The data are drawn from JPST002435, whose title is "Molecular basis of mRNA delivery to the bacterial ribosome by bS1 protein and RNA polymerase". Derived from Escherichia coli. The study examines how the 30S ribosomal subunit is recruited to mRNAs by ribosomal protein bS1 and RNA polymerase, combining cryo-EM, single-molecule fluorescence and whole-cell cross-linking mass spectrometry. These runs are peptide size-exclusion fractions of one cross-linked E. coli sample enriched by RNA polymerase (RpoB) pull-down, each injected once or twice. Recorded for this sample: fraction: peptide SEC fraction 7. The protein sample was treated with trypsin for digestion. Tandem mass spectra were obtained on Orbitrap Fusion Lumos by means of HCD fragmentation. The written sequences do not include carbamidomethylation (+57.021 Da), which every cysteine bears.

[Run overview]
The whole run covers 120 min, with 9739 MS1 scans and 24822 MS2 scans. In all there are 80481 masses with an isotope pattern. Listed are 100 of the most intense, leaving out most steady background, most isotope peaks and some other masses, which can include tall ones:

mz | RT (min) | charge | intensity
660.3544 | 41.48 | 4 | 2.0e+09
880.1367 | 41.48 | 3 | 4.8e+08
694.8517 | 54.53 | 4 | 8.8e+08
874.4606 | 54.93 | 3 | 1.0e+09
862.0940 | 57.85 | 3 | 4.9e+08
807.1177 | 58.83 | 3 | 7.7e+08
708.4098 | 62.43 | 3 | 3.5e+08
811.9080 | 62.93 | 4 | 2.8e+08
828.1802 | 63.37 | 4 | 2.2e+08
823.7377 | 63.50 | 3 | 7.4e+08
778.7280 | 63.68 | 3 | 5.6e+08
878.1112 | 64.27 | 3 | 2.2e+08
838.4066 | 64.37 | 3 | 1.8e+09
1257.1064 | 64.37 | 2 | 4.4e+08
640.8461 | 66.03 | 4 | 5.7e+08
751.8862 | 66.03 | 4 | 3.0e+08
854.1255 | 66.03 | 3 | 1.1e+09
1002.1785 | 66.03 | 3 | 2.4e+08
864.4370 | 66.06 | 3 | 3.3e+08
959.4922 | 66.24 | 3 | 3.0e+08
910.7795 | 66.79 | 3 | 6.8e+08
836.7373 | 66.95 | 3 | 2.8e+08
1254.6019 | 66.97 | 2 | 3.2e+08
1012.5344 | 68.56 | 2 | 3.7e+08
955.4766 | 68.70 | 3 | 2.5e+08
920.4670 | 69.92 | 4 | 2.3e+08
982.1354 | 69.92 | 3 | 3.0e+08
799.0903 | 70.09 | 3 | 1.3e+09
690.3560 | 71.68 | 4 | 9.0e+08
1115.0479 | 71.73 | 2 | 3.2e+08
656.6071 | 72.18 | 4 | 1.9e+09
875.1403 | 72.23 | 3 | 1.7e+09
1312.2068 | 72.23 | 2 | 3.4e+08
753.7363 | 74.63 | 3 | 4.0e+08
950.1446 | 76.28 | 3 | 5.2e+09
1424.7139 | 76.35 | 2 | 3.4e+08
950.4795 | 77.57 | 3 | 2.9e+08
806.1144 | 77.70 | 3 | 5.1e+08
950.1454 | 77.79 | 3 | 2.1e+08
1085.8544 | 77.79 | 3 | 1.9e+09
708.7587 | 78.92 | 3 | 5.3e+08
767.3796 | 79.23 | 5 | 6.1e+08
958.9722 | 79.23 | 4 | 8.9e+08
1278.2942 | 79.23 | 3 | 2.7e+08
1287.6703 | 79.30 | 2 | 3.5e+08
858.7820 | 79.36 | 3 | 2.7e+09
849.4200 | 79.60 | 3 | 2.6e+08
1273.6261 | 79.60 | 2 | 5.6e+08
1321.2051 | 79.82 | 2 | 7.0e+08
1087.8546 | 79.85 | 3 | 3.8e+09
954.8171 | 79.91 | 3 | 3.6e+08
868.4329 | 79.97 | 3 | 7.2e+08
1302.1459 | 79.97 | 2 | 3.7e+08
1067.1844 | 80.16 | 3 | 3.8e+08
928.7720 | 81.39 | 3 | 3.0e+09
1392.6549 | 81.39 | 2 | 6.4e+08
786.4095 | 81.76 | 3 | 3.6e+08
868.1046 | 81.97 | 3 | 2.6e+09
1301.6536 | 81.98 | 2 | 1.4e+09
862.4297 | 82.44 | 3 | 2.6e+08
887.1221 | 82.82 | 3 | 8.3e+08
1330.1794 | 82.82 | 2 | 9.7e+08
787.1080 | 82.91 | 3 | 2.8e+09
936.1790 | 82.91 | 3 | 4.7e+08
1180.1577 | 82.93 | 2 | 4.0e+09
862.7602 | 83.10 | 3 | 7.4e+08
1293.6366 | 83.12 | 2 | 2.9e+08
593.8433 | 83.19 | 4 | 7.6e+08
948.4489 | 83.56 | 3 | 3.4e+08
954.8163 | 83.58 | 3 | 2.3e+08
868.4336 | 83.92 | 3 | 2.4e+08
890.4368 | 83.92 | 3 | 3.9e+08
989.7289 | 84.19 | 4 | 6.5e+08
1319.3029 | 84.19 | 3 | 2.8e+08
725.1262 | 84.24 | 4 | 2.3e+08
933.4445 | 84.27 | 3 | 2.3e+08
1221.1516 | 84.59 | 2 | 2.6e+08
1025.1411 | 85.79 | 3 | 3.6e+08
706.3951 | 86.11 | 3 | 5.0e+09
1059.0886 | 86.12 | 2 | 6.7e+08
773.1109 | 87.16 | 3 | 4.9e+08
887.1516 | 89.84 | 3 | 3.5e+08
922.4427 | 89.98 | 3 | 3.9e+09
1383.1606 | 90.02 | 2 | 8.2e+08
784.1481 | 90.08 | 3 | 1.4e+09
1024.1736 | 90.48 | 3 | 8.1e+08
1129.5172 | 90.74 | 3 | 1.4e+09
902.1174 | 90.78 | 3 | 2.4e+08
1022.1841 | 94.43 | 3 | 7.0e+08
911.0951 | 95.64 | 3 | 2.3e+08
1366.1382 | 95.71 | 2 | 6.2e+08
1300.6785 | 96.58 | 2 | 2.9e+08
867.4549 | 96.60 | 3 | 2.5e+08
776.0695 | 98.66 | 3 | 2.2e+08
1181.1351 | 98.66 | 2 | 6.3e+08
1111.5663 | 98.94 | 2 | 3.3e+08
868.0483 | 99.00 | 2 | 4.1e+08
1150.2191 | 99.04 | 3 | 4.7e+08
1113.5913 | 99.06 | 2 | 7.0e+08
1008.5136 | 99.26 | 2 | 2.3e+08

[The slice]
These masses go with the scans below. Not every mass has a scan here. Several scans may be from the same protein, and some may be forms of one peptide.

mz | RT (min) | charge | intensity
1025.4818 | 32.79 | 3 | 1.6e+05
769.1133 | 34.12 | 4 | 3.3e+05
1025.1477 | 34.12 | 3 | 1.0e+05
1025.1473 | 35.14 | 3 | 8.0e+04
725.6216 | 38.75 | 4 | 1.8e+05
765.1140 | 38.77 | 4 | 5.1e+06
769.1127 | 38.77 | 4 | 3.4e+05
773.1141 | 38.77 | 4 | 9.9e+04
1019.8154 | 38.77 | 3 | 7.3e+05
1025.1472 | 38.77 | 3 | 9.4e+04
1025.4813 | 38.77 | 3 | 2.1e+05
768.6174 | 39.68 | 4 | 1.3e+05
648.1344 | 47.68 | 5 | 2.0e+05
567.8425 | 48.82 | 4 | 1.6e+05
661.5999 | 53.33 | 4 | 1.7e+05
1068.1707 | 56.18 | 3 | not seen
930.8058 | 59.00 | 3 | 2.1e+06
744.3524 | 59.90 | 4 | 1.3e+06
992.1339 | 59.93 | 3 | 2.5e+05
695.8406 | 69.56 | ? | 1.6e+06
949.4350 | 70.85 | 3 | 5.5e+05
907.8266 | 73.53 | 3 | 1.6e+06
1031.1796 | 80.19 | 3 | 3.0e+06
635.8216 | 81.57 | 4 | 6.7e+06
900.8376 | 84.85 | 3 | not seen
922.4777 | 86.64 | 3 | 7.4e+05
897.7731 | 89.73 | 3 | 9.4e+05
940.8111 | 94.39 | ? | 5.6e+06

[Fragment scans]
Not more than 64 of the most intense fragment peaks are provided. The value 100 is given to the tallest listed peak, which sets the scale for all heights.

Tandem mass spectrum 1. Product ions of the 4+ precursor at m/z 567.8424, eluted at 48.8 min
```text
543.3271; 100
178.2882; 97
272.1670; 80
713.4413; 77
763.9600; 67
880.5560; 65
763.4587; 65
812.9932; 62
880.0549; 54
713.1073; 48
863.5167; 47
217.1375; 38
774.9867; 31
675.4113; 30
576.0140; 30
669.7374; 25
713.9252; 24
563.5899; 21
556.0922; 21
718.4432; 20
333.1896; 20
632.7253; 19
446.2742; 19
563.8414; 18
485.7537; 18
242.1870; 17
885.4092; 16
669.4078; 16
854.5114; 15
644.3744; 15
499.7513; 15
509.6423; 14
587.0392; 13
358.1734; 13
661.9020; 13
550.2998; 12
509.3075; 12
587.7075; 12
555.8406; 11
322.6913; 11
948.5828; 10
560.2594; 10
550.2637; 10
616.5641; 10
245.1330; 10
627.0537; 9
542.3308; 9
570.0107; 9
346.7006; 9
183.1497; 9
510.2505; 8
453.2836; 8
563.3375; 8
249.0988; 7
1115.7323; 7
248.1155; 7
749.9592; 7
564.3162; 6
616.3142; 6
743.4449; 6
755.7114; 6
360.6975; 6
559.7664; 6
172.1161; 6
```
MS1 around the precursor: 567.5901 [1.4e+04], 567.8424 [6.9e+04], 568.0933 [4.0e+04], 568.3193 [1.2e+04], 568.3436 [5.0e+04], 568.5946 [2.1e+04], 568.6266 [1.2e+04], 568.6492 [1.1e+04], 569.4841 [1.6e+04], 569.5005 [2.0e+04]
Candidate sequences: {"MLQHPILINRPIVVTPLGTR": "firm, 99%"}
Fragment matches: 217.1375: a(2); 245.1330: b(2); 272.1670: y(5)²⁺; 322.6913: y(6)²⁺; 333.1896: y(3); 360.6975: b(6)²⁺; 446.2742: y(4); 509.3075: b(13)³⁺; 509.6423: b(13)³⁺ iso1; 510.2505: b(4); 542.3308: b(14)³⁺; 543.3271: y(5); 563.3375: precursor-H2O⁴⁺; 563.5899: precursor-NH3⁴⁺; 563.8414: precursor-NH3⁴⁺ iso1; 576.0140: b(15)³⁺; 587.0392: y(16)³⁺; 632.7253: y(17)³⁺; 644.3744: y(6); 661.9020: y(12)²⁺; 675.4113: y(18)³⁺; 713.1073: y(19)³⁺; 713.4413: y(19)³⁺ iso1; 713.9252: b(12)²⁺; 718.4432: y(13)²⁺; 743.4449: y(7); 763.4587: b(13)²⁺; 763.9600: b(13)²⁺ iso1; 774.9867: y(14)²⁺; 812.9932: b(14)²⁺; 854.5114: b(15)-H2O²⁺; 863.5167: b(15)²⁺; 880.0549: y(16)²⁺; 880.5560: y(16)²⁺ iso1; 948.5828: y(17)²⁺

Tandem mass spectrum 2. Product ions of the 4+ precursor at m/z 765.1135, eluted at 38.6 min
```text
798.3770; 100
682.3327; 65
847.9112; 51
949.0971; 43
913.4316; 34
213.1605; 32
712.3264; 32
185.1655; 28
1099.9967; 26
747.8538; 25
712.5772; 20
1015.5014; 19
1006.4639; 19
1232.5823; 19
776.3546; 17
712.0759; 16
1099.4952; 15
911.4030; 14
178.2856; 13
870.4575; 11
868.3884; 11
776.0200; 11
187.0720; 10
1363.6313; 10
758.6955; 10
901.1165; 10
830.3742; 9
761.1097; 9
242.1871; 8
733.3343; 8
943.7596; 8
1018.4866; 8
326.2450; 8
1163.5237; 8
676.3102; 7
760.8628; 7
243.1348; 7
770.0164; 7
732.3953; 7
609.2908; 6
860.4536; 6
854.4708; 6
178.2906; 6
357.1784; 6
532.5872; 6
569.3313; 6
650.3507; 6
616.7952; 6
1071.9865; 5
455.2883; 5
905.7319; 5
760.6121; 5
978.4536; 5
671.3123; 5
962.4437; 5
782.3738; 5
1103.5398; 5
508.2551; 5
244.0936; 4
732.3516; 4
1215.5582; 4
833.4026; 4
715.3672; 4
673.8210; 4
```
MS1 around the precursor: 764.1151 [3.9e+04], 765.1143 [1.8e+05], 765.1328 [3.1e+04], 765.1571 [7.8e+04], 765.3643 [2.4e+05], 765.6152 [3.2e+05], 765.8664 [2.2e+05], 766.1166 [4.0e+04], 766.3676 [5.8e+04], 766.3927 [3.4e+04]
Candidate sequences: {"LVIENYQGEGEMVTMPNHPNKPEMGSR": "firm, 99%"}
Fragment matches: 185.1655: a(2); 187.0720: int GE; 213.1605: b(2); 243.1348: int IE; 244.0936: int EN; 326.2450: b(3); 357.1784: int IEN; 455.2883: b(4); 508.2551: y(9)²⁺; 532.5872: y(14)³⁺; 569.3313: b(5); 609.2908: y(16)³⁺; 671.3123: y(18)³⁺; 673.8210: y(12)-NH3²⁺; 676.3102: y(6); 682.3327: y(12)²⁺; 712.0759: y(25)⁴⁺; 712.3264: y(25)⁴⁺ iso1; 712.5772: y(25)⁴⁺ iso2; 715.3672: b(6)-NH3; 732.3953: b(6); 733.3343: y(20)³⁺; 747.8538: y(13)²⁺; 760.6121: precursor-H2O⁴⁺; 760.8628: precursor-NH3⁴⁺; 761.1097: precursor-NH3⁴⁺ iso1; 776.0200: y(21)³⁺; 776.3546: y(21)³⁺ iso1; 798.3770: y(14)²⁺; 830.3742: y(22)³⁺; 847.9112: y(15)²⁺; 860.4536: b(7); 868.3884: y(23)³⁺; 911.4030: y(24)³⁺; 913.4316: y(16)²⁺; 949.0971: y(25)³⁺; 1006.4639: y(18)²⁺; 1015.5014: y(9); 1099.4952: y(20)²⁺; 1099.9967: y(20)²⁺ iso1; 1103.5398: b(10); 1163.5237: y(21)²⁺; 1215.5582: b(11)-NH3; 1232.5823: b(11); 1363.6313: b(12)

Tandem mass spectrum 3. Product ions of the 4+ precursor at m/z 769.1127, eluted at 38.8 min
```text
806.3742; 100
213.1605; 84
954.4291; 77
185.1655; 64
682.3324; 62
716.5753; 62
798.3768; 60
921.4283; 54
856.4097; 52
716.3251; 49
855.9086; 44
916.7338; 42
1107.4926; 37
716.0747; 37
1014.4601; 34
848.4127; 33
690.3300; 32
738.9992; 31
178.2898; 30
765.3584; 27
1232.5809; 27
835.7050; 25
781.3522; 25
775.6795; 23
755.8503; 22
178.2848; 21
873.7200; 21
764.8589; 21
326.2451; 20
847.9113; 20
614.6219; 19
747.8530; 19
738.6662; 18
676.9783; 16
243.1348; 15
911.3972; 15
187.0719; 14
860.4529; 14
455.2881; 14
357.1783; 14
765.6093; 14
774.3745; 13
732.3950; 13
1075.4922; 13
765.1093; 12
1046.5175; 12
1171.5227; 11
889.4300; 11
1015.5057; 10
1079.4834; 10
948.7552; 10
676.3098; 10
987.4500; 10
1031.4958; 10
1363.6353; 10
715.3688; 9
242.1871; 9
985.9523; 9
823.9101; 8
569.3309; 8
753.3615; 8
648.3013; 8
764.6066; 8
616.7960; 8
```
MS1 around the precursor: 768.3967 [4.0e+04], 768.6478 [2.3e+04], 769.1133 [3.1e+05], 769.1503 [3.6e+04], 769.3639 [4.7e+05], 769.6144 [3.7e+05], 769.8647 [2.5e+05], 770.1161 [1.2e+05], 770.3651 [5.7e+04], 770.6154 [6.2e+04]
Compared with scan 2, this peptide measures about 16.00 Da heavier. Shared peaks include scan 2's b(5), b(6), b(7), b(11), b(12), y(6), y(9) and y(12)²⁺. Shifted by that mass, divided by the ion's charge: that scan's y(13)²⁺ to 755.8503, y(14)²⁺ to 806.3742, y(15)²⁺ to 855.9086, y(16)²⁺ to 921.4283, y(16)³⁺ to 614.6219.
Candidate sequences: {"LVIENYQGEGEMVTM[Oxidation]PNHPNKPEMGSR": "good, 85%", "LVIENYQGEGEM[Oxidation]VTMPNHPNKPEMGSR": "speculative, 15%"}
The site of the modification is ambiguous.
Fragment matches (best match): 185.1655: a(2); 187.0719: int GE; 213.1605: b(2); 243.1348: int IE; 326.2451: b(3); 357.1783: int IEN; 455.2881: b(4); 569.3309: b(5); 614.6219: y(16)³⁺; 676.3098: y(6); 682.3324: y(12)²⁺; 715.3688: b(6)-NH3; 716.0747: y(25)⁴⁺; 716.3251: y(25)⁴⁺ iso1; 716.5753: y(25)⁴⁺ iso2; 732.3950: b(6); 738.6662: y(20)³⁺; 738.9992: y(20)³⁺ iso1; 755.8503: y(13)²⁺; 764.6066: precursor-H2O⁴⁺; 764.8589: precursor-NH3⁴⁺; 765.1093: precursor-NH3⁴⁺ iso1; 765.3584: precursor-NH3⁴⁺ iso2; 765.6093: precursor-NH3⁴⁺ iso3; 774.3745: y(14)-CH4SO²⁺; 781.3522: y(21)³⁺; 806.3742: y(14)²⁺; 823.9101: y(15)-CH4SO²⁺; 835.7050: y(22)³⁺; 855.9086: y(15)²⁺; 856.4097: y(15)²⁺ iso1; 860.4529: b(7); 873.7200: y(23)³⁺; 889.4300: y(16)-CH4SO²⁺; 916.7338: y(24)³⁺; 921.4283: y(16)²⁺; 954.4291: y(25)³⁺; 985.9523: y(17)²⁺; 987.4500: y(26)³⁺; 1014.4601: y(18)²⁺; 1015.5057: y(9); 1046.5175: b(9); 1075.4922: y(20)-CH4SO²⁺; 1107.4926: y(20)²⁺; 1171.5227: y(21)²⁺; 1232.5809: b(11); 1363.6353: b(12)

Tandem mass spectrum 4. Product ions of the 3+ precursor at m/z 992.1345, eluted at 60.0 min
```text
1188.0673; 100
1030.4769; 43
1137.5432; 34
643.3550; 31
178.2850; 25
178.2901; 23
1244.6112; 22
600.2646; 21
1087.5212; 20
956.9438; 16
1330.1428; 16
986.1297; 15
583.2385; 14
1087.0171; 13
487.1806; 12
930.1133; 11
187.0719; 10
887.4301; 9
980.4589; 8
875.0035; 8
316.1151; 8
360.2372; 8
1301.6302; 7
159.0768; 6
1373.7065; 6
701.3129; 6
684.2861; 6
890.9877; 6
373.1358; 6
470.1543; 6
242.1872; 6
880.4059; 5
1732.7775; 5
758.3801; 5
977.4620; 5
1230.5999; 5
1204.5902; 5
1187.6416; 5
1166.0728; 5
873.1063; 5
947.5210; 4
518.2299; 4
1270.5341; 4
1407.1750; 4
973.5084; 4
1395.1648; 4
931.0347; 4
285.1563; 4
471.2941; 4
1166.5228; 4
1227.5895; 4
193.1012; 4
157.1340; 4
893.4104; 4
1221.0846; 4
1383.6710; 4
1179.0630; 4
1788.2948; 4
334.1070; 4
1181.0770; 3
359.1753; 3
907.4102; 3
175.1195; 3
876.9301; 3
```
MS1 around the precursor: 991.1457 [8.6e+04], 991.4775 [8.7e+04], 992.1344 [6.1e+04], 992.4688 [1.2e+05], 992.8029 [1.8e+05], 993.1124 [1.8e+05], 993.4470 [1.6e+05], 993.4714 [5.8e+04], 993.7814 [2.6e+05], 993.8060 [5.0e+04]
Candidate sequences: {"DAEGNITTIFCTYDADTLSKDPADGRK": "firm, 99%"}
Fragment matches: 159.0768: a(2); 187.0719: b(2); 285.1563: int GNI; 316.1151: b(3); 360.2372: y(3); 373.1358: b(4); 470.1543: b(5)-NH3; 487.1806: b(5); 583.2385: b(6)-NH3; 600.2646: b(6); 643.3550: y(6); 684.2861: b(7)-NH3; 701.3129: b(7); 758.3801: y(7); 876.9301: y(16)²⁺; 930.1133: y(25)³⁺; 956.9438: y(17)²⁺; 973.5084: y(9); 986.1297: precursor-H2O³⁺; 1030.4769: y(18)²⁺; 1087.0171: y(19)²⁺; 1087.5212: y(19)²⁺ iso1; 1137.5432: y(20)²⁺; 1166.5228: b(21)²⁺; 1179.0630: y(21)-H2O²⁺; 1187.6416: y(11); 1188.0673: y(21)²⁺; 1244.6112: y(22)²⁺; 1301.6302: y(23)²⁺; 1330.1428: y(24)²⁺; 1373.7065: y(13)

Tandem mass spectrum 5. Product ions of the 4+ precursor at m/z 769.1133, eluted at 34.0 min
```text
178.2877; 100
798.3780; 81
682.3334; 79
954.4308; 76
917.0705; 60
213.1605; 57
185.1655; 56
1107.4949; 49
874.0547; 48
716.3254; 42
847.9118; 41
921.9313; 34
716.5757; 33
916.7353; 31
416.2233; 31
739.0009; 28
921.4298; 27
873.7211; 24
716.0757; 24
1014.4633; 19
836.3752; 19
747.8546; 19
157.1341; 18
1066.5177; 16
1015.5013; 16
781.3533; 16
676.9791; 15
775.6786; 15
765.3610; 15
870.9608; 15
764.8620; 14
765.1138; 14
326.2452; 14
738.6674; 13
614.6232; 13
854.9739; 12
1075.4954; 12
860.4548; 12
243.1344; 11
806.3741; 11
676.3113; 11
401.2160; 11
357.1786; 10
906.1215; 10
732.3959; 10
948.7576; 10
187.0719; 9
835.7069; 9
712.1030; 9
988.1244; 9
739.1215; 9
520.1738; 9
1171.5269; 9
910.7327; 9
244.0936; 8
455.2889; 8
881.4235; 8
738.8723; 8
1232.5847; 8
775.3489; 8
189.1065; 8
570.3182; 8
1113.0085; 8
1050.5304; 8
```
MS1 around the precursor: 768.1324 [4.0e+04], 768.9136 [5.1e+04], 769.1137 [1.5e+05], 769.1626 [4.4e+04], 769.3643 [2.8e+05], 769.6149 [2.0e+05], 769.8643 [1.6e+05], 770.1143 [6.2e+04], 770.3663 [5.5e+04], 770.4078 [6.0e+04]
The same precursor as scan 3, but 5 min earlier. A modification may sit on another residue here, which would move the fragments between the two sites. Recurring here: scan 3's y(20)³⁺, y(21)²⁺, y(21)³⁺, y(22)³⁺, y(23)³⁺, y(24)³⁺, y(25)³⁺ and y(25)⁴⁺.
Candidate sequences: {"LVIENYQGEGEM[Oxidation]VTMPNHPNKPEMGSR": "firm, 99%"}
Fragment matches: 185.1655: a(2); 187.0719: int GE; 213.1605: b(2); 243.1344: int IE; 244.0936: int EN; 326.2452: b(3); 357.1786: int IEN; 455.2889: b(4); 614.6232: y(16)³⁺; 676.3113: y(6); 682.3334: y(12)²⁺; 716.0757: y(25)⁴⁺; 716.3254: y(25)⁴⁺ iso1; 716.5757: y(25)⁴⁺ iso2; 732.3959: b(6); 738.6674: y(20)³⁺; 739.0009: y(20)³⁺ iso1; 747.8546: y(13)²⁺; 764.8620: precursor-NH3⁴⁺; 765.1138: precursor-NH3⁴⁺ iso1; 765.3610: precursor-NH3⁴⁺ iso2; 781.3533: y(21)³⁺; 798.3780: y(14)²⁺; 835.7069: y(22)³⁺; 847.9118: y(15)²⁺; 860.4548: b(7); 873.7211: y(23)³⁺; 874.0547: y(23)³⁺ iso1; 916.7353: y(24)³⁺; 917.0705: y(24)³⁺ iso1; 921.4298: y(16)²⁺; 921.9313: y(16)²⁺ iso1; 954.4308: y(25)³⁺; 1014.4633: y(18)²⁺; 1015.5013: y(9); 1075.4954: y(20)-CH4SO²⁺; 1107.4949: y(20)²⁺; 1171.5269: y(21)²⁺; 1232.5847: b(11)

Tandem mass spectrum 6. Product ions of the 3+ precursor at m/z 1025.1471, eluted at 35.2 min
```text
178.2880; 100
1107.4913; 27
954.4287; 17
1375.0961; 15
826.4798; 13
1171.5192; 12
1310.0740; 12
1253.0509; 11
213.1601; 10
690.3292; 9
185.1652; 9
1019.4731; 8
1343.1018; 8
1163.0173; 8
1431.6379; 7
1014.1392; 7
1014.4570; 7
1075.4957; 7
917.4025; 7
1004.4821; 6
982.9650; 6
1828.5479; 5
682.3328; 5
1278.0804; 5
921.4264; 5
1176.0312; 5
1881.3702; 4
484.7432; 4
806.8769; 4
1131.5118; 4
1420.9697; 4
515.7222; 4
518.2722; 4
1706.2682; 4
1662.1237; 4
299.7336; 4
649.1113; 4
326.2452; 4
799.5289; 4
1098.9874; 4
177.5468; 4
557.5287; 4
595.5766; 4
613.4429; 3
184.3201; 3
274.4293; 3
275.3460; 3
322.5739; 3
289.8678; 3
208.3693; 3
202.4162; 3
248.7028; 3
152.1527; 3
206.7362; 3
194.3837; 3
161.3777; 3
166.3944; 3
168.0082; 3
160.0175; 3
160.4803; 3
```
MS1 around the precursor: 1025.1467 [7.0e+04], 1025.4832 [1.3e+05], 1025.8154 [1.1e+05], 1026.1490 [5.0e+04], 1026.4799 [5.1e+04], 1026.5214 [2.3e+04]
Candidate sequences: {"LVIENYQGEGEMVTM[Oxidation]PNHPNKPEMGSR": "tentative, 40%", "LVIENYQGEGEMVTMPNHPNKPEM[Oxidation]GSR": "speculative, 30%", "LVIENYQGEGEM[Oxidation]VTMPNHPNKPEMGSR": "speculative, 20%"}
The site of the modification is ambiguous.
Fragment matches (best match): 185.1652: a(2); 213.1601: b(2); 326.2452: b(3); 682.3328: y(12)²⁺; 921.4264: y(16)²⁺; 954.4287: y(25)³⁺; 1014.4570: y(18)²⁺; 1019.4731: precursor-NH3³⁺; 1075.4957: y(20)-CH4SO²⁺; 1098.9874: y(20)-NH3²⁺; 1107.4913: y(20)²⁺; 1163.0173: y(21)-NH3²⁺; 1171.5192: y(21)²⁺; 1253.0509: y(22)²⁺; 1278.0804: y(23)-CH4SO²⁺; 1310.0740: y(23)²⁺

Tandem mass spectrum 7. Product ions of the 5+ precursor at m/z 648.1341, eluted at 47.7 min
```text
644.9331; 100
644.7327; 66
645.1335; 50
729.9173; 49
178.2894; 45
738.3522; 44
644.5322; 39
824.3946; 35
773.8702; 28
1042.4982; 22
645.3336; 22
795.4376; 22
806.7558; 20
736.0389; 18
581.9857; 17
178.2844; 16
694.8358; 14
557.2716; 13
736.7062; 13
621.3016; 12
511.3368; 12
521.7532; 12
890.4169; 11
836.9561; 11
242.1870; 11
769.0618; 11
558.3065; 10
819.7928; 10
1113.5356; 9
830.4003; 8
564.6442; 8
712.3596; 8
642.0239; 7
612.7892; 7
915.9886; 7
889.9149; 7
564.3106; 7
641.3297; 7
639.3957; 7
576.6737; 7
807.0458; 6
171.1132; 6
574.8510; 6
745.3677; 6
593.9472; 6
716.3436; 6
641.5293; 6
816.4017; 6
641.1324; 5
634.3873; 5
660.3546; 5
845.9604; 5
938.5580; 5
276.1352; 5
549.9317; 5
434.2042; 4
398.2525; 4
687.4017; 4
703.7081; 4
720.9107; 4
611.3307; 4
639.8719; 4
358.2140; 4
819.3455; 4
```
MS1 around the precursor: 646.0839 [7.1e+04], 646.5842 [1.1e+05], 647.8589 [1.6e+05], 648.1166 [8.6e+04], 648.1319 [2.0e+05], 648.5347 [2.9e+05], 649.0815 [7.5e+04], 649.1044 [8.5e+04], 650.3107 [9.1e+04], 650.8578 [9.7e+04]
Candidate sequences: {"RVAAIQNGKPIFYMTASFQAPEAGFEHQK": "firm, 99%"}
Fragment matches: 171.1132: int VA; 276.1352: int FQ; 358.2140: int PIF; 398.2525: b(4); 434.2042: int ASFQ; 511.3368: b(5); 521.7532: y(9)²⁺; 549.9317: y(15)³⁺; 557.2716: y(10)²⁺; 564.3106: b(15)³⁺; 564.6442: b(15)³⁺ iso1; 574.8510: b(11)²⁺; 612.7892: y(11)-NH3²⁺; 621.3016: y(11)²⁺; 639.3957: b(6); 639.8719: b(12)-NH3²⁺; 644.5322: precursor-H2O⁵⁺; 644.7327: precursor-NH3⁵⁺; 644.9331: precursor-NH3⁵⁺ iso1; 645.1335: precursor-NH3⁵⁺ iso2; 645.3336: precursor-NH3⁵⁺ iso3; 694.8358: y(12)²⁺; 720.9107: b(13)-H2O²⁺; 729.9173: b(13)²⁺; 738.3522: y(13)²⁺; 745.3677: y(6); 773.8702: y(14)²⁺; 795.4376: b(14)²⁺; 816.4017: y(7); 824.3946: y(15)²⁺; 836.9561: b(15)-H2O²⁺; 845.9604: b(15)²⁺; 889.9149: y(16)²⁺; 890.4169: y(16)²⁺ iso1; 915.9886: b(17)-H2O²⁺; 938.5580: b(9); 1042.4982: y(9); 1113.5356: y(10)

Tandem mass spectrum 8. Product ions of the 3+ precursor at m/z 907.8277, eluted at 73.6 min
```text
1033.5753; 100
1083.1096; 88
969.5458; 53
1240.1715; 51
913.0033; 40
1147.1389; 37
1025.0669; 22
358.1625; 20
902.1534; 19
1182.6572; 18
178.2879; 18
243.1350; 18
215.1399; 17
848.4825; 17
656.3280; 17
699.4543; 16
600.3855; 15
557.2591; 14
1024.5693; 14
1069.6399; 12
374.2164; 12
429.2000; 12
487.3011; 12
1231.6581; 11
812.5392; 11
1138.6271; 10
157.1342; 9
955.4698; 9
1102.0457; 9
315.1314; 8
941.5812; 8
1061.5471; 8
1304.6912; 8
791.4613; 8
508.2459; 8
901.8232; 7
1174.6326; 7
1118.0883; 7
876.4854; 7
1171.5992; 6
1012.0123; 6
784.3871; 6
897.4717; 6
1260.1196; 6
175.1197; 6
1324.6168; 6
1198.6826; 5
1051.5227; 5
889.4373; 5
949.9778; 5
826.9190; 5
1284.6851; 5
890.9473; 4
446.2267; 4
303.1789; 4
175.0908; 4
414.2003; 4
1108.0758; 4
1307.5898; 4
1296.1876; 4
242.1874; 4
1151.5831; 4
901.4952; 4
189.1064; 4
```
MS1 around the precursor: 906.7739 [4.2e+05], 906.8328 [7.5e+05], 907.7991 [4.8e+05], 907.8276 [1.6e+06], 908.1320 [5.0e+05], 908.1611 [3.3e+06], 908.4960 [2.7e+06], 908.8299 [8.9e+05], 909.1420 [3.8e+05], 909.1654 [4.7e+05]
Candidate sequences: {"LEDAQVQLENNRLEQELVLLAQR": "firm, 99%"}
Fragment matches: 175.1197: y(1); 215.1399: a(2); 243.1350: b(2); 303.1789: y(2); 315.1314: int DAQ; 358.1625: b(3); 374.2164: y(3); 414.2003: int DAQV; 429.2000: b(4); 487.3011: y(4); 557.2591: b(5); 600.3855: y(5); 656.3280: b(6); 699.4543: y(6); 784.3871: b(7); 791.4613: y(13)²⁺; 812.5392: y(7); 826.9190: b(14)²⁺; 848.4825: y(14)²⁺; 890.9473: b(15)²⁺; 897.4717: b(8); 901.8232: precursor-H2O³⁺; 902.1534: precursor-NH3³⁺; 913.0033: y(15)²⁺; 941.5812: y(8); 955.4698: b(16)²⁺; 969.5458: y(16)²⁺; 1012.0123: b(17)²⁺; 1024.5693: y(17)-H2O²⁺; 1025.0669: y(17)-NH3²⁺; 1033.5753: y(17)²⁺; 1061.5471: b(18)²⁺; 1069.6399: y(9); 1083.1096: y(18)²⁺; 1118.0883: b(19)²⁺; 1138.6271: y(19)-NH3²⁺; 1147.1389: y(19)²⁺; 1174.6326: b(20)²⁺; 1182.6572: y(20)²⁺; 1198.6826: y(10); 1231.6581: y(21)-NH3²⁺; 1240.1715: y(21)²⁺; 1296.1876: y(22)-NH3²⁺; 1304.6912: y(22)²⁺

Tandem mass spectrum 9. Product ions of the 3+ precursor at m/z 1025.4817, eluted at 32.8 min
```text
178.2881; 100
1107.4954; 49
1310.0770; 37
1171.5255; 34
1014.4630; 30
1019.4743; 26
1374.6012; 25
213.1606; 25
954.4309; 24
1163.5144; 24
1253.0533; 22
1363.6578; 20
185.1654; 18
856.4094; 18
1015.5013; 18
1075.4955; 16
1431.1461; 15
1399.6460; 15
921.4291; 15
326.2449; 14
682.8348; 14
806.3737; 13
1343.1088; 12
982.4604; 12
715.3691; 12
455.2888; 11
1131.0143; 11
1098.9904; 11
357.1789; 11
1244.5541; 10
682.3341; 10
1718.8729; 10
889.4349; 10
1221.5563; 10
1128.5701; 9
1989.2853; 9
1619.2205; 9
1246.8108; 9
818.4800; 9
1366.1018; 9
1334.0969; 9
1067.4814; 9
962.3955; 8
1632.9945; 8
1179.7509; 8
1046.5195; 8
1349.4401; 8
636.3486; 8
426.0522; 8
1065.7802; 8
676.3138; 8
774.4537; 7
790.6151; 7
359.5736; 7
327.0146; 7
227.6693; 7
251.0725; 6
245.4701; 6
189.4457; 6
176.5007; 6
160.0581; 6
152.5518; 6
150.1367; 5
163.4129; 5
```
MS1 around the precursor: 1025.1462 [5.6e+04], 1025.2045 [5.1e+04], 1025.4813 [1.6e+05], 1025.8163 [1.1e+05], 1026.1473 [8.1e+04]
Candidate sequences: {"LVIENYQGEGEMVTM[Oxidation]PNHPNKPEMGSR via the M+1 peak": "good, 85%"}
Fragment matches: 185.1654: a(2); 213.1606: b(2); 326.2449: b(3); 357.1789: int IEN; 455.2888: b(4); 676.3138: y(6); 682.3341: y(12)²⁺; 682.8348: y(12)²⁺ iso1; 715.3691: b(6)-NH3; 806.3737: y(14)²⁺; 889.4349: y(16)-CH4SO²⁺; 921.4291: y(16)²⁺; 954.4309: y(25)³⁺; 982.4604: y(18)-CH4SO²⁺; 1014.4630: y(18)²⁺; 1015.5013: y(9); 1019.4743: precursor-NH3³⁺; 1046.5195: b(9); 1075.4955: y(20)-CH4SO²⁺; 1098.9904: y(20)-NH3²⁺; 1107.4954: y(20)²⁺; 1171.5255: y(21)²⁺; 1244.5541: y(22)-NH3²⁺; 1253.0533: y(22)²⁺; 1310.0770: y(23)²⁺; 1363.6578: y(12); 1374.6012: y(24)²⁺; 1431.1461: y(25)²⁺

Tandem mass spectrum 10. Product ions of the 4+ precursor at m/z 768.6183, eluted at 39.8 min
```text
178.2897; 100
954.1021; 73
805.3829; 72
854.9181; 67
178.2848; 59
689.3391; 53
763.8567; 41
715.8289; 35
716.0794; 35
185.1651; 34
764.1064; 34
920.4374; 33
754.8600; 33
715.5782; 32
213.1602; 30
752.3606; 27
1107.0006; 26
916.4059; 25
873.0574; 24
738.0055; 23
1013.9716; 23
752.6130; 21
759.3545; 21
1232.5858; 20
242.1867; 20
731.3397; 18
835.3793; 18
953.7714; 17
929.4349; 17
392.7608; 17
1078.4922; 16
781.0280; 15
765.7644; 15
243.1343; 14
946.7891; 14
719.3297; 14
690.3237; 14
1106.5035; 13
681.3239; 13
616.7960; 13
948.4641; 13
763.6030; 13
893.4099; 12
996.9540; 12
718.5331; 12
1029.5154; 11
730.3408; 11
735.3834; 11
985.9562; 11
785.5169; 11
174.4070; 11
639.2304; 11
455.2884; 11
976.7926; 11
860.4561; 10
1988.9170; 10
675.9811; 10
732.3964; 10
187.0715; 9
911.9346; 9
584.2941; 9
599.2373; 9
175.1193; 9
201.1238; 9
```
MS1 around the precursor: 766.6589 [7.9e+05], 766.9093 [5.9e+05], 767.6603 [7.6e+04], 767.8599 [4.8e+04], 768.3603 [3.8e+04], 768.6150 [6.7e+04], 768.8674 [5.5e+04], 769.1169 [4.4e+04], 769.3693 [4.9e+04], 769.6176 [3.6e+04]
Against scan 2, this peptide measures about 14.02 Da heavier. Shared peaks include scan 2's b(2), b(4), b(6), b(7) and b(11). Shifted by that mass, divided by the ion's charge: scan 2's y(6) to 690.3237, y(9) to 1029.5154, y(12)²⁺ to 689.3391, y(13)²⁺ to 754.8600, y(14)²⁺ to 805.3829.
Candidate sequences: {"LVIENYQGEGEMVTMPNHPNKPE[Methyl]MGSR": "fair, 80%"}
Fragment matches: 175.1193: y(1); 185.1651: a(2); 213.1602: b(2); 455.2884: b(4); 675.9811: y(18)³⁺; 689.3391: y(12)²⁺; 690.3237: y(6); 715.5782: y(25)⁴⁺; 715.8289: y(25)⁴⁺ iso1; 716.0794: y(25)⁴⁺ iso2; 732.3964: b(6); 738.0055: y(20)³⁺; 754.8600: y(13)²⁺; 764.1064: precursor-H2O⁴⁺; 805.3829: y(14)²⁺; 854.9181: y(15)²⁺; 860.4561: b(7); 873.0574: y(23)³⁺; 920.4374: y(16)²⁺; 953.7714: y(25)³⁺; 1029.5154: y(9); 1106.5035: y(20)²⁺; 1107.0006: y(20)²⁺ iso1; 1232.5858: b(11)

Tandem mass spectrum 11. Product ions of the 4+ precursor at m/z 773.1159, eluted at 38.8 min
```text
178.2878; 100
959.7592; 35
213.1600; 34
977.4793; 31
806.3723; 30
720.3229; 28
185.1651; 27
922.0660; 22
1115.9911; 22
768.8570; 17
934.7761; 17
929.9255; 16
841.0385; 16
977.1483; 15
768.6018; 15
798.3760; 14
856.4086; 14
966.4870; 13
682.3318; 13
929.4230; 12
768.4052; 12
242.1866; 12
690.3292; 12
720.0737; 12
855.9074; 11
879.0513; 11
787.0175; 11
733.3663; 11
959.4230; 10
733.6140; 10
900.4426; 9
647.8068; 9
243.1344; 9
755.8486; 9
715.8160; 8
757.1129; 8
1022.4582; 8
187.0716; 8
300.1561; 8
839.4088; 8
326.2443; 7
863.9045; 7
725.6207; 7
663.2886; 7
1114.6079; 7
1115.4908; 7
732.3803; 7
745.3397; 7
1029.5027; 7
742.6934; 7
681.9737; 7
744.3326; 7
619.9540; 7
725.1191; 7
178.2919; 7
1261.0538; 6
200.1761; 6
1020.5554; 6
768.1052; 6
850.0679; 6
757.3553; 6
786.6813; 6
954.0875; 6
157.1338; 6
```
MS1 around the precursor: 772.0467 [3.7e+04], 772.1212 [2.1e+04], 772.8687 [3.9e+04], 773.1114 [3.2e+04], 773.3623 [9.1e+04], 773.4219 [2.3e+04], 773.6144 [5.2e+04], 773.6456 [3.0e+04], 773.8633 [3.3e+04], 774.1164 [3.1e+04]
Against scan 5, this peptide measures about 16.01 Da heavier. The peaks in common include scan 5's b(2), b(3) and y(12)²⁺. Shifted by that mass, divided by the ion's charge: that scan's y(13)²⁺ to 755.8486, y(14)²⁺ to 806.3723, y(15)²⁺ to 855.9074, y(16)²⁺ to 929.4230, y(16)³⁺ to 619.9540.
Candidate sequences: {"LVIENYQGEGEM[Oxidation]VTM[Oxidation]PNHPNKPEMGSR": "tentative, 55%", "LVIENYQGEGEM[Oxidation]VTMPNHPNKPEM[Oxidation]GSR": "speculative, 35%"}
The site of the modification is ambiguous.
Fragment matches (best match): 185.1651: a(2); 213.1600: b(2); 326.2443: b(3); 619.9540: y(16)³⁺; 681.9737: y(18)³⁺; 682.3318: y(12)²⁺; 720.0737: y(25)⁴⁺; 720.3229: y(25)⁴⁺ iso1; 755.8486: y(13)²⁺; 757.1129: precursor-CH4SO⁴⁺; 768.6018: precursor-H2O⁴⁺; 768.8570: precursor-NH3⁴⁺; 786.6813: y(21)³⁺; 787.0175: y(21)³⁺ iso1; 806.3723: y(14)²⁺; 841.0385: y(22)³⁺; 855.9074: y(15)²⁺; 856.4086: y(15)²⁺ iso1; 879.0513: y(23)³⁺; 900.4426: b(8)-NH3; 922.0660: y(24)³⁺; 929.4230: y(16)²⁺; 929.9255: y(16)²⁺ iso1; 959.7592: y(25)³⁺; 1022.4582: y(18)²⁺; 1115.4908: y(20)²⁺; 1261.0538: y(22)²⁺

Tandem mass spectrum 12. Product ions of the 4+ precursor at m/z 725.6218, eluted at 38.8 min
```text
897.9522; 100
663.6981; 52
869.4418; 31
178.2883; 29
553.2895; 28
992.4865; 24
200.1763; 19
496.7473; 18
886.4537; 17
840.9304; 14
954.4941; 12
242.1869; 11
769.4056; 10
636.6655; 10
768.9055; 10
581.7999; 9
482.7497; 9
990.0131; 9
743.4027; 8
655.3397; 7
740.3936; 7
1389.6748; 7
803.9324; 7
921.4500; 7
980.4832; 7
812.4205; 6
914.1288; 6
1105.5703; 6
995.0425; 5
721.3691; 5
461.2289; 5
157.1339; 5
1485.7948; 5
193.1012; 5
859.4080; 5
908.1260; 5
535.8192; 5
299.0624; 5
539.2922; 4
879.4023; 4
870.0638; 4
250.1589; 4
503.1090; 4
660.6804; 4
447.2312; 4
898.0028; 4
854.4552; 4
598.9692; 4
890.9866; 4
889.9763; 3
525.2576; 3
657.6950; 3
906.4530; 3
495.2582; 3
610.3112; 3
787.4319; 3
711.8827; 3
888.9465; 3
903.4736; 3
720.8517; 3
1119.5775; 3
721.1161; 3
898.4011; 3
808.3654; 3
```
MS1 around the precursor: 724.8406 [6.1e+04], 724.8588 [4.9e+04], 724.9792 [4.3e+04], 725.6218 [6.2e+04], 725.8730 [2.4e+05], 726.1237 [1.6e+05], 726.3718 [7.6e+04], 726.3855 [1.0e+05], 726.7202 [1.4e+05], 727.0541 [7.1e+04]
Candidate sequences: {"TKHYDYIAIGGGSGGIASINRAAMYGQK": "good, 90%"}
Fragment matches: 461.2289: b(7)²⁺; 495.2582: y(4); 496.7473: b(8)²⁺; 553.2895: b(9)²⁺; 581.7999: b(10)²⁺; 598.9692: y(19)³⁺; 610.3112: b(11)²⁺; 636.6655: y(20)³⁺; 655.3397: y(12)²⁺; 711.8827: y(13)²⁺; 721.1161: precursor-H2O⁴⁺; 721.3691: precursor-NH3⁴⁺; 740.3936: y(14)²⁺; 768.9055: y(15)²⁺; 769.4056: y(15)²⁺ iso1; 808.3654: b(6); 812.4205: y(16)²⁺; 840.9304: y(17)²⁺; 869.4418: y(18)²⁺; 888.9465: y(19)-H2O²⁺; 897.9522: y(19)²⁺; 921.4500: b(7); 954.4941: y(20)²⁺; 990.0131: y(21)²⁺; 992.4865: b(8); 1105.5703: b(9); 1119.5775: y(23)-NH3²⁺

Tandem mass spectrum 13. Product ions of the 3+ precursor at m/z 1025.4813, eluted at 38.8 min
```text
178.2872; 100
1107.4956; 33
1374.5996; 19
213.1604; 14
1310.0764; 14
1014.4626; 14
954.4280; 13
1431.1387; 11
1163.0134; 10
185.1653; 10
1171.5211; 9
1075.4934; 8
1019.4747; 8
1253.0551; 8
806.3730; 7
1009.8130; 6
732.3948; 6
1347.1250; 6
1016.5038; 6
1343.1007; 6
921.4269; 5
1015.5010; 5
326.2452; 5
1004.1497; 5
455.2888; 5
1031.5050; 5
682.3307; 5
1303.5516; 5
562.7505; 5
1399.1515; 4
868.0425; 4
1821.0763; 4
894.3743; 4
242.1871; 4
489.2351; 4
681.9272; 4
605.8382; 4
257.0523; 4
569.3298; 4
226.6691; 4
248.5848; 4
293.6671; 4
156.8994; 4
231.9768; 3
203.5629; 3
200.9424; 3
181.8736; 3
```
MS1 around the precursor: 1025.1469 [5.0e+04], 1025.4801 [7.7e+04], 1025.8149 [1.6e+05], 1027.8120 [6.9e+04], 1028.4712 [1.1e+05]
Candidate sequences: {"LVIENYQGEGEMVTM[Oxidation]PNHPNKPEMGSR via the M+1 peak": "good, 85%"}
Fragment matches: 185.1653: a(2); 213.1604: b(2); 326.2452: b(3); 455.2888: b(4); 569.3298: b(5); 682.3307: y(12)²⁺; 732.3948: b(6); 806.3730: y(14)²⁺; 921.4269: y(16)²⁺; 954.4280: y(25)³⁺; 1014.4626: y(18)²⁺; 1015.5010: y(9); 1016.5038: y(9) iso1; 1019.4747: precursor-NH3³⁺; 1075.4934: y(20)-CH4SO²⁺; 1107.4956: y(20)²⁺; 1163.0134: y(21)-NH3²⁺; 1171.5211: y(21)²⁺; 1253.0551: y(22)²⁺; 1310.0764: y(23)²⁺; 1374.5996: y(24)²⁺; 1431.1387: y(25)²⁺

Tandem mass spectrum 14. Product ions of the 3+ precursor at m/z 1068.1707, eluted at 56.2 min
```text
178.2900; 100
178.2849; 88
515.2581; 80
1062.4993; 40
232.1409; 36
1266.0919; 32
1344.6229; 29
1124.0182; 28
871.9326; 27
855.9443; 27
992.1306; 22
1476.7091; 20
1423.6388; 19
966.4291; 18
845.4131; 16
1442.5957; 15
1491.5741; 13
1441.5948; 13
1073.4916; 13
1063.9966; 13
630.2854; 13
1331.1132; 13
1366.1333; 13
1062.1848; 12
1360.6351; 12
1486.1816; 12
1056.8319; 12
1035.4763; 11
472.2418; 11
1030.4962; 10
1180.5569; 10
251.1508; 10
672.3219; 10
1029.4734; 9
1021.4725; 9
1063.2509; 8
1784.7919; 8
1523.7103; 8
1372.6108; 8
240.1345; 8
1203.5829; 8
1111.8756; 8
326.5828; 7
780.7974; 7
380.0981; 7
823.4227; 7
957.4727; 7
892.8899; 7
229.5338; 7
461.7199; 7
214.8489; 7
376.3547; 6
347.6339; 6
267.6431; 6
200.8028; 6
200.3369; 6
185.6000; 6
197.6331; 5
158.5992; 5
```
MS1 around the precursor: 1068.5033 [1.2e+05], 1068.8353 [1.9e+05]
Candidate sequences: {"VEKDAEGNITTIFCTYDADTLSKDPADGR": "firm, 99%"}
Fragment matches: 232.1409: y(2); 472.2418: b(4); 515.2581: y(5); 630.2854: y(6); 672.3219: b(6); 845.4131: y(8); 892.8899: y(16)²⁺; 966.4291: y(17)²⁺; 992.1306: y(27)³⁺; 1062.4993: precursor-NH3³⁺; 1073.4916: y(19)²⁺; 1124.0182: y(20)²⁺; 1180.5569: y(21)²⁺; 1266.0919: y(23)²⁺; 1344.6229: b(24)²⁺; 1360.6351: y(13); 1366.1333: y(25)²⁺; 1423.6388: y(26)²⁺; 1486.1816: b(27)²⁺; 1523.7103: y(14); 1784.7919: y(16)

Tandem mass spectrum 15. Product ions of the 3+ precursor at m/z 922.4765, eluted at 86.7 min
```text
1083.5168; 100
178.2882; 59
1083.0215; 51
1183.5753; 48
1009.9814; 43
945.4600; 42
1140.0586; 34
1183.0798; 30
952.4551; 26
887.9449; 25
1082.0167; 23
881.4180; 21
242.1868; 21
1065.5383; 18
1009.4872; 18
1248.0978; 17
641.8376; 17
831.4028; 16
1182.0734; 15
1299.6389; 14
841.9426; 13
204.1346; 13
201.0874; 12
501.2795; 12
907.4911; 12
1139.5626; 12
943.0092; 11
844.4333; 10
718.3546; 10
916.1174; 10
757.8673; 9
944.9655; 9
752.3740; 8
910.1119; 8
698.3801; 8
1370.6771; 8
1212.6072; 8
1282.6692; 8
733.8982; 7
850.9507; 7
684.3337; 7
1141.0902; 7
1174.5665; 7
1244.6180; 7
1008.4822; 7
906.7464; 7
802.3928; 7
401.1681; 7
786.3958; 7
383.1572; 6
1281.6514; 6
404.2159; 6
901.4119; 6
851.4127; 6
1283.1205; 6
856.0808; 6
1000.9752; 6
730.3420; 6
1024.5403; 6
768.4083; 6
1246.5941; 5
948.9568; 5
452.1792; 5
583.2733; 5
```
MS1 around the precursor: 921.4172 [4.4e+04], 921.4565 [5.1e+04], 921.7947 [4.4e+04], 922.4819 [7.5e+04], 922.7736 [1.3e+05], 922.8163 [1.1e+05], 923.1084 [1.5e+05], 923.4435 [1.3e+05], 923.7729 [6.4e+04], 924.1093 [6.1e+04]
Candidate sequences: {"GVALREPVTTEELASFIAYWQAEGK": "good, 90%"}
Fragment matches: 204.1346: y(2); 404.2159: y(4); 641.8376: b(12)²⁺; 698.3801: b(13)²⁺; 718.3546: y(6); 733.8982: b(14)²⁺; 768.4083: b(15)-H2O²⁺; 841.9426: b(16)-H2O²⁺; 850.9507: b(16)²⁺; 881.4180: y(7); 907.4911: b(17)²⁺; 943.0092: b(18)²⁺; 952.4551: y(8); 1024.5403: b(19)²⁺; 1065.5383: y(9); 1212.6072: y(10); 1281.6514: b(23)²⁺; 1282.6692: b(12); 1299.6389: y(11); 1370.6771: y(12)

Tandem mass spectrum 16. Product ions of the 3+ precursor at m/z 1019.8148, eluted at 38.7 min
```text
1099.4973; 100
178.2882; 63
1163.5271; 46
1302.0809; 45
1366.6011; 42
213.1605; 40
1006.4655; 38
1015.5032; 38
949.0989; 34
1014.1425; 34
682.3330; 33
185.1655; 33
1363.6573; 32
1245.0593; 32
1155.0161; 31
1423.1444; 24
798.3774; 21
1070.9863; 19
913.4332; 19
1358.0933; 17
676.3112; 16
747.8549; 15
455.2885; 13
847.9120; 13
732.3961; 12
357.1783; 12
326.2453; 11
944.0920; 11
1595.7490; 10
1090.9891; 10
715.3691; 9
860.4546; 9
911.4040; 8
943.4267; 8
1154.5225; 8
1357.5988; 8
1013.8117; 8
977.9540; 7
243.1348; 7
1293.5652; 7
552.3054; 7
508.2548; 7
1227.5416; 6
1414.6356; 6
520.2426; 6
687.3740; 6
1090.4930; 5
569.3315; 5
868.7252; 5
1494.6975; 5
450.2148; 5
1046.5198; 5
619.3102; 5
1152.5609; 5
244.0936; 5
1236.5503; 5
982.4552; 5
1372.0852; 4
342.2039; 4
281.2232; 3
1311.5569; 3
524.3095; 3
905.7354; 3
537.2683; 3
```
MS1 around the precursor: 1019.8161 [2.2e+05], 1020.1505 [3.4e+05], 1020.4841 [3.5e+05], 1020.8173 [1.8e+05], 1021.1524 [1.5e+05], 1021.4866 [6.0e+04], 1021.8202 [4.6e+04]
Same neutral mass as scan 2, at another charge and at about the same time. Recurring here: that scan's y(14)²⁺, y(15)²⁺, y(16)²⁺, y(18)²⁺, y(20)²⁺, y(21)²⁺, y(24)³⁺ and y(25)³⁺.
Candidate sequences: {"LVIENYQGEGEMVTMPNHPNKPEMGSR": "firm, 99%"}
Fragment matches: 185.1655: a(2); 213.1605: b(2); 243.1348: int IE; 244.0936: int EN; 326.2453: b(3); 342.2039: int VIE; 357.1783: int IEN; 450.2148: y(4); 455.2885: b(4); 508.2548: y(9)²⁺; 520.2426: int IENY; 552.3054: b(5)-NH3; 569.3315: b(5); 676.3112: y(6); 682.3330: y(12)²⁺; 715.3691: b(6)-NH3; 732.3961: b(6); 747.8549: y(13)²⁺; 798.3774: y(14)²⁺; 847.9120: y(15)²⁺; 860.4546: b(7); 911.4040: y(24)³⁺; 913.4332: y(16)²⁺; 949.0989: y(25)³⁺; 977.9540: y(17)²⁺; 1006.4655: y(18)²⁺; 1013.8117: precursor-H2O³⁺; 1014.1425: precursor-NH3³⁺; 1015.5032: y(9); 1046.5198: b(9); 1070.9863: y(19)²⁺; 1090.4930: y(20)-H2O²⁺; 1090.9891: y(20)-NH3²⁺; 1099.4973: y(20)²⁺; 1152.5609: y(10); 1154.5225: y(21)-H2O²⁺; 1155.0161: y(21)-NH3²⁺; 1163.5271: y(21)²⁺; 1236.5503: y(22)-NH3²⁺; 1245.0593: y(22)²⁺; 1293.5652: y(23)-NH3²⁺; 1302.0809: y(23)²⁺; 1357.5988: y(24)-H2O²⁺; 1358.0933: y(24)-NH3²⁺; 1363.6573: y(12); 1366.6011: y(24)²⁺; 1414.6356: y(25)-NH3²⁺; 1423.1444: y(25)²⁺; 1494.6975: y(13); 1595.7490: y(14)

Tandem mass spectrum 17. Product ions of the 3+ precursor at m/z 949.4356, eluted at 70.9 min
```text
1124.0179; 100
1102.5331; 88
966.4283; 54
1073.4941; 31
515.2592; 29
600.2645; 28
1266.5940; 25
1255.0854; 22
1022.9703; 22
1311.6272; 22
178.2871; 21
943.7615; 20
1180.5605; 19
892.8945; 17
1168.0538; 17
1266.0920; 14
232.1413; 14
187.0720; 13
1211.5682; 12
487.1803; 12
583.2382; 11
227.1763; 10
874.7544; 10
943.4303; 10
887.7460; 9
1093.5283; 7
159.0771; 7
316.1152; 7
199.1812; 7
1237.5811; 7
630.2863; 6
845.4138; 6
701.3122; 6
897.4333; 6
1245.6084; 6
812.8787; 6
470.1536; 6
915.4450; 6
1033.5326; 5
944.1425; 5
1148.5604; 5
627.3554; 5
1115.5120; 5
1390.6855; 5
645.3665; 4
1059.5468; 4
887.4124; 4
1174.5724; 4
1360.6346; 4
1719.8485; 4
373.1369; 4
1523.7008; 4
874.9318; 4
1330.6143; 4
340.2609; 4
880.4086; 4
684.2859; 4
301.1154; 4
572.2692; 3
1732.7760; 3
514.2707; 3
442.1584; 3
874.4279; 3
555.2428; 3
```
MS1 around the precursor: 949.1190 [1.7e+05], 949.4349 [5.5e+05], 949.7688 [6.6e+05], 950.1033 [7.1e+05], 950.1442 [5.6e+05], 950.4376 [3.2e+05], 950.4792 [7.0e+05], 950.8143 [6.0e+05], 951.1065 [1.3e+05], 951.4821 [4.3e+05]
Against scan 4, this peptide measures about 128.10 Da lighter. The peaks in common include scan 4's b(2), b(3), b(4), b(5), b(6) and b(7). Shifted by that mass: that scan's y(3) to 232.1413 (y(2) here), y(6) to 515.2592 (y(5) here), y(7) to 630.2863 (y(6) here), y(9) to 845.4138 (y(8) here), y(11) to 1059.5468 (y(10) here).
Candidate sequences: {"DAEGNITTIFCTYDADTLSKDPADGR": "firm, 99%"}
Fragment matches: 159.0771: a(2); 187.0720: b(2); 232.1413: y(2); 301.1154: int EGN; 316.1152: b(3); 373.1369: b(4); 470.1536: b(5)-NH3; 487.1803: b(5); 515.2592: y(5); 572.2692: a(6); 583.2382: b(6)-NH3; 600.2645: b(6); 630.2863: y(6); 684.2859: b(7)-NH3; 701.3122: b(7); 812.8787: y(15)²⁺; 845.4138: y(8); 887.4124: y(24)³⁺; 887.7460: y(24)³⁺ iso1; 892.8945: y(16)²⁺; 897.4333: b(9)-H2O; 915.4450: b(9); 943.4303: precursor-H2O³⁺; 943.7615: precursor-NH3³⁺; 966.4283: y(17)²⁺; 1022.9703: y(18)²⁺; 1059.5468: y(10); 1073.4941: y(19)²⁺; 1115.5120: y(20)-NH3²⁺; 1124.0179: y(20)²⁺; 1174.5724: y(11); 1180.5605: y(21)²⁺; 1237.5811: y(22)²⁺; 1245.6084: y(12); 1266.0920: y(23)²⁺; 1266.5940: y(23)²⁺ iso1; 1330.6143: y(24)²⁺; 1360.6346: y(13); 1523.7008: y(14)
Another precursor seems to contribute: ILLSSMPGCAVTEVEIDGVLHEYSTK (3+), giving 227.1763: b(2); 340.2609: b(3); 645.3665: b(6); 1033.5326: y(9); 1148.5604: y(10); 1390.6855: y(12); 1719.8485: y(15)

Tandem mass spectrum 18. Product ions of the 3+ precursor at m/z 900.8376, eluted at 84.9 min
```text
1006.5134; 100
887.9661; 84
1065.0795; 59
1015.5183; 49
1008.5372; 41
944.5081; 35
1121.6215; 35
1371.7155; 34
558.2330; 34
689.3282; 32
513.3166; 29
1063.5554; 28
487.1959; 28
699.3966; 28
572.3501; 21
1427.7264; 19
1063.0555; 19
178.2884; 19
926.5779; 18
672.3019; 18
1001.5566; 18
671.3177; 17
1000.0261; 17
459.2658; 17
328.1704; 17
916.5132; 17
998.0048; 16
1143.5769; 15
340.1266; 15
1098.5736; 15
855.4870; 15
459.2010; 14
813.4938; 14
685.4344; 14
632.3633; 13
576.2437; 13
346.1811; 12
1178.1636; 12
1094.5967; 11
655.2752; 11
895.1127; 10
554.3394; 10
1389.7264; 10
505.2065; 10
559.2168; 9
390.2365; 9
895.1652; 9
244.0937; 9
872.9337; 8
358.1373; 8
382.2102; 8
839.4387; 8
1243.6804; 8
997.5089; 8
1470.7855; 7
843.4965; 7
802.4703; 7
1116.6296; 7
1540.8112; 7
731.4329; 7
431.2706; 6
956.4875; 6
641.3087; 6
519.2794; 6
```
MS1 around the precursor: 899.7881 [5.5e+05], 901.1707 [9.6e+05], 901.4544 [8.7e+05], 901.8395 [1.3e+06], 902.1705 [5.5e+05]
Candidate sequences: {"LTMLLLQLPHIGQVQCGVWPAAVR": "firm, 99%"}
Fragment matches: 328.1704: b(3)-H2O; 346.1811: b(3); 431.2706: a(4); 459.2658: b(4); 513.3166: y(5); 554.3394: b(5)-H2O; 572.3501: b(5); 685.4344: b(6); 699.3966: y(6); 813.4938: b(7); 839.4387: y(15)²⁺; 843.4965: b(15)²⁺; 855.4870: y(8); 887.9661: y(16)²⁺; 895.1652: precursor-NH3³⁺; 926.5779: b(8); 944.5081: y(17)²⁺; 1000.0261: y(18)-NH3²⁺; 1001.5566: b(18)²⁺; 1008.5372: y(18)²⁺; 1015.5183: y(9); 1065.0795: y(19)²⁺; 1094.5967: b(19)²⁺; 1121.6215: y(20)²⁺; 1143.5769: y(10); 1178.1636: y(21)²⁺; 1243.6804: y(22)²⁺; 1427.7264: y(13); 1540.8112: y(14)

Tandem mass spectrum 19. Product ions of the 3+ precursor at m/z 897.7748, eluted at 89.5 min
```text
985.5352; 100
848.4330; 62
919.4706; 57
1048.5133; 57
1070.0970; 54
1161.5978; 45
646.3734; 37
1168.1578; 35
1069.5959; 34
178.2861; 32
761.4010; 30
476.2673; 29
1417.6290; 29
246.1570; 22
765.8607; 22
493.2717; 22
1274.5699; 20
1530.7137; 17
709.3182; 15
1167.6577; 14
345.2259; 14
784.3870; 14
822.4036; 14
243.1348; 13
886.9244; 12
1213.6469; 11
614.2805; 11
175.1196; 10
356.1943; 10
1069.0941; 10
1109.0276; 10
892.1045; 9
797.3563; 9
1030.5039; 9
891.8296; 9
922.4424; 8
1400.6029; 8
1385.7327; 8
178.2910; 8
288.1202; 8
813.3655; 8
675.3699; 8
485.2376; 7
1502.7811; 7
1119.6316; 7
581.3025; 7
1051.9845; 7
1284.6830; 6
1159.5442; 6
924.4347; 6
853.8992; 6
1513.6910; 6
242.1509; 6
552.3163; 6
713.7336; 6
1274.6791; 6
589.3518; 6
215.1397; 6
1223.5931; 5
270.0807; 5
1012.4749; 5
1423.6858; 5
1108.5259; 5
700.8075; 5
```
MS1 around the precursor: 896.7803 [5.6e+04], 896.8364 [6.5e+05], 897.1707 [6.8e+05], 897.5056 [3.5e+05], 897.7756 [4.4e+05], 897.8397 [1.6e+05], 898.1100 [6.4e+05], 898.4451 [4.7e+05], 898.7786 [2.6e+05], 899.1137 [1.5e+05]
Candidate sequences: not identified

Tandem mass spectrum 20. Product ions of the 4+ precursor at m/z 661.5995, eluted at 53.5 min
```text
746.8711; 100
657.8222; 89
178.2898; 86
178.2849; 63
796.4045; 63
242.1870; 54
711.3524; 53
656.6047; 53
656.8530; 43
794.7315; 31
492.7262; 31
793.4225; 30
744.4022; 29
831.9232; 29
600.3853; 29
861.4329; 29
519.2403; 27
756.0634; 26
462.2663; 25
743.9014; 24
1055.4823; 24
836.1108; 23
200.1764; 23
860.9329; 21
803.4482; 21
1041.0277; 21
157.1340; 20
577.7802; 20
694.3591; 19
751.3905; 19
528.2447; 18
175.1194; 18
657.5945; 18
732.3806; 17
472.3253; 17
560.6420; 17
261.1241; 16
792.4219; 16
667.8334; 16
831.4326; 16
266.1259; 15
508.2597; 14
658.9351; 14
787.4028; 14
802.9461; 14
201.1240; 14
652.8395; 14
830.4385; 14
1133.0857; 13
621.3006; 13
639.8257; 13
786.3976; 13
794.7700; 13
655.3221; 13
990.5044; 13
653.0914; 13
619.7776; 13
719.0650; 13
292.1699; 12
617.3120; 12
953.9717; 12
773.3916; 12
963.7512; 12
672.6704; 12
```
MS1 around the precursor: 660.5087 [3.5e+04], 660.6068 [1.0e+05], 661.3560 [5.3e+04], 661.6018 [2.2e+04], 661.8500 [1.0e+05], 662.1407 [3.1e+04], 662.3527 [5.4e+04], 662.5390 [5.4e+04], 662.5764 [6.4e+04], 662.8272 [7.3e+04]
Candidate sequences: {"HQLALTGDEDRLELEWHQALLR": "firm, 99%"}
Fragment matches: 175.1194: y(1); 266.1259: b(2); 462.2663: y(7)²⁺; 472.3253: y(4); 600.3853: y(5); 694.3591: y(17)³⁺; 787.4028: b(14)-H2O²⁺; 793.4225: y(20)³⁺; 796.4045: b(14)²⁺; 836.1108: y(21)³⁺; 860.9329: b(15)²⁺; 861.4329: b(15)²⁺ iso1; 953.9717: b(16)²⁺; 990.5044: y(16)²⁺; 1041.0277: y(17)²⁺; 1133.0857: y(19)²⁺

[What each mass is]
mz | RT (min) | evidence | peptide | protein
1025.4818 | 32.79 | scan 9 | LVIENYQGEGEMVTM[Oxidation]PNHPNKPEMGSR via the M+1 peak | glnS
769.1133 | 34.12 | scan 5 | LVIENYQGEGEM[Oxidation]VTMPNHPNKPEMGSR | glnS
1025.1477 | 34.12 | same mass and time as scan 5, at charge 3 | LVIENYQGEGEM[Oxidation]VTMPNHPNKPEMGSR | glnS
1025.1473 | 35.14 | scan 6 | LVIENYQGEGEMVTM[Oxidation]PNHPNKPEMGSR (site uncertain) | glnS
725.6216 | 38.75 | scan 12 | TKHYDYIAIGGGSGGIASINRAAMYGQK | gor
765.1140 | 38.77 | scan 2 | LVIENYQGEGEMVTMPNHPNKPEMGSR | glnS
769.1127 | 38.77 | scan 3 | LVIENYQGEGEMVTM[Oxidation]PNHPNKPEMGSR (site uncertain) | glnS
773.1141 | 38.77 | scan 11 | LVIENYQGEGEM[Oxidation]VTM[Oxidation]PNHPNKPEMGSR (site uncertain) | glnS
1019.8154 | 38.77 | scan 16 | LVIENYQGEGEMVTMPNHPNKPEMGSR | glnS
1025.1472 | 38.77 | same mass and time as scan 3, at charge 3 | LVIENYQGEGEMVTM[Oxidation]PNHPNKPEMGSR (site uncertain) | glnS
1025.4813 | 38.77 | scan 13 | LVIENYQGEGEMVTM[Oxidation]PNHPNKPEMGSR via the M+1 peak | glnS
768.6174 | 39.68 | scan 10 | LVIENYQGEGEMVTMPNHPNKPE[Methyl]MGSR (uncertain) | glnS, if the peptide is right
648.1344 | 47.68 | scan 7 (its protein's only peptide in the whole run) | RVAAIQNGKPIFYMTASFQAPEAGFEHQK | tesB (rests on one peptide)
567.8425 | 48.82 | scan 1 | MLQHPILINRPIVVTPLGTR | arsC
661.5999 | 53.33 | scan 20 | HQLALTGDEDRLELEWHQALLR | asnA
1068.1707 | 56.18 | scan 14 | VEKDAEGNITTIFCTYDADTLSKDPADGR | glnS
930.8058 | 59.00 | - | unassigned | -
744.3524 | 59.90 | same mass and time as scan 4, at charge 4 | DAEGNITTIFCTYDADTLSKDPADGRK | glnS
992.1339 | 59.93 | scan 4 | DAEGNITTIFCTYDADTLSKDPADGRK | glnS
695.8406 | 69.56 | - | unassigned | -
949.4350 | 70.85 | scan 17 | DAEGNITTIFCTYDADTLSKDPADGR | glnS
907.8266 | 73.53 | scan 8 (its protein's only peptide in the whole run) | LEDAQVQLENNRLEQELVLLAQR | yicC (rests on one peptide)
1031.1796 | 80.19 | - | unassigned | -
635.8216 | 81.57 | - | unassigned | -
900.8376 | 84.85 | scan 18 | LTMLLLQLPHIGQVQCGVWPAAVR | asnA
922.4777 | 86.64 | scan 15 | GVALREPVTTEELASFIAYWQAEGK | dnaT
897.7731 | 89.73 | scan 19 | unassigned | -
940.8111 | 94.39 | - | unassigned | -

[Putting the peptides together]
- Scans 2, 3, 4, 5, 6, 9, 11, 13, 14, 16 and 17: 4 peptides of Glutamine--tRNA ligase (glnS, P00962). These scans cover residues 352-378 and 423-452 of its 554 residues. Scan 10 may belong here too.
- Scans 18 and 20: 2 peptides of Aspartate--ammonia ligase (asnA, P00963). These scans cover residues 263-284 and 300-323 of its 330 residues.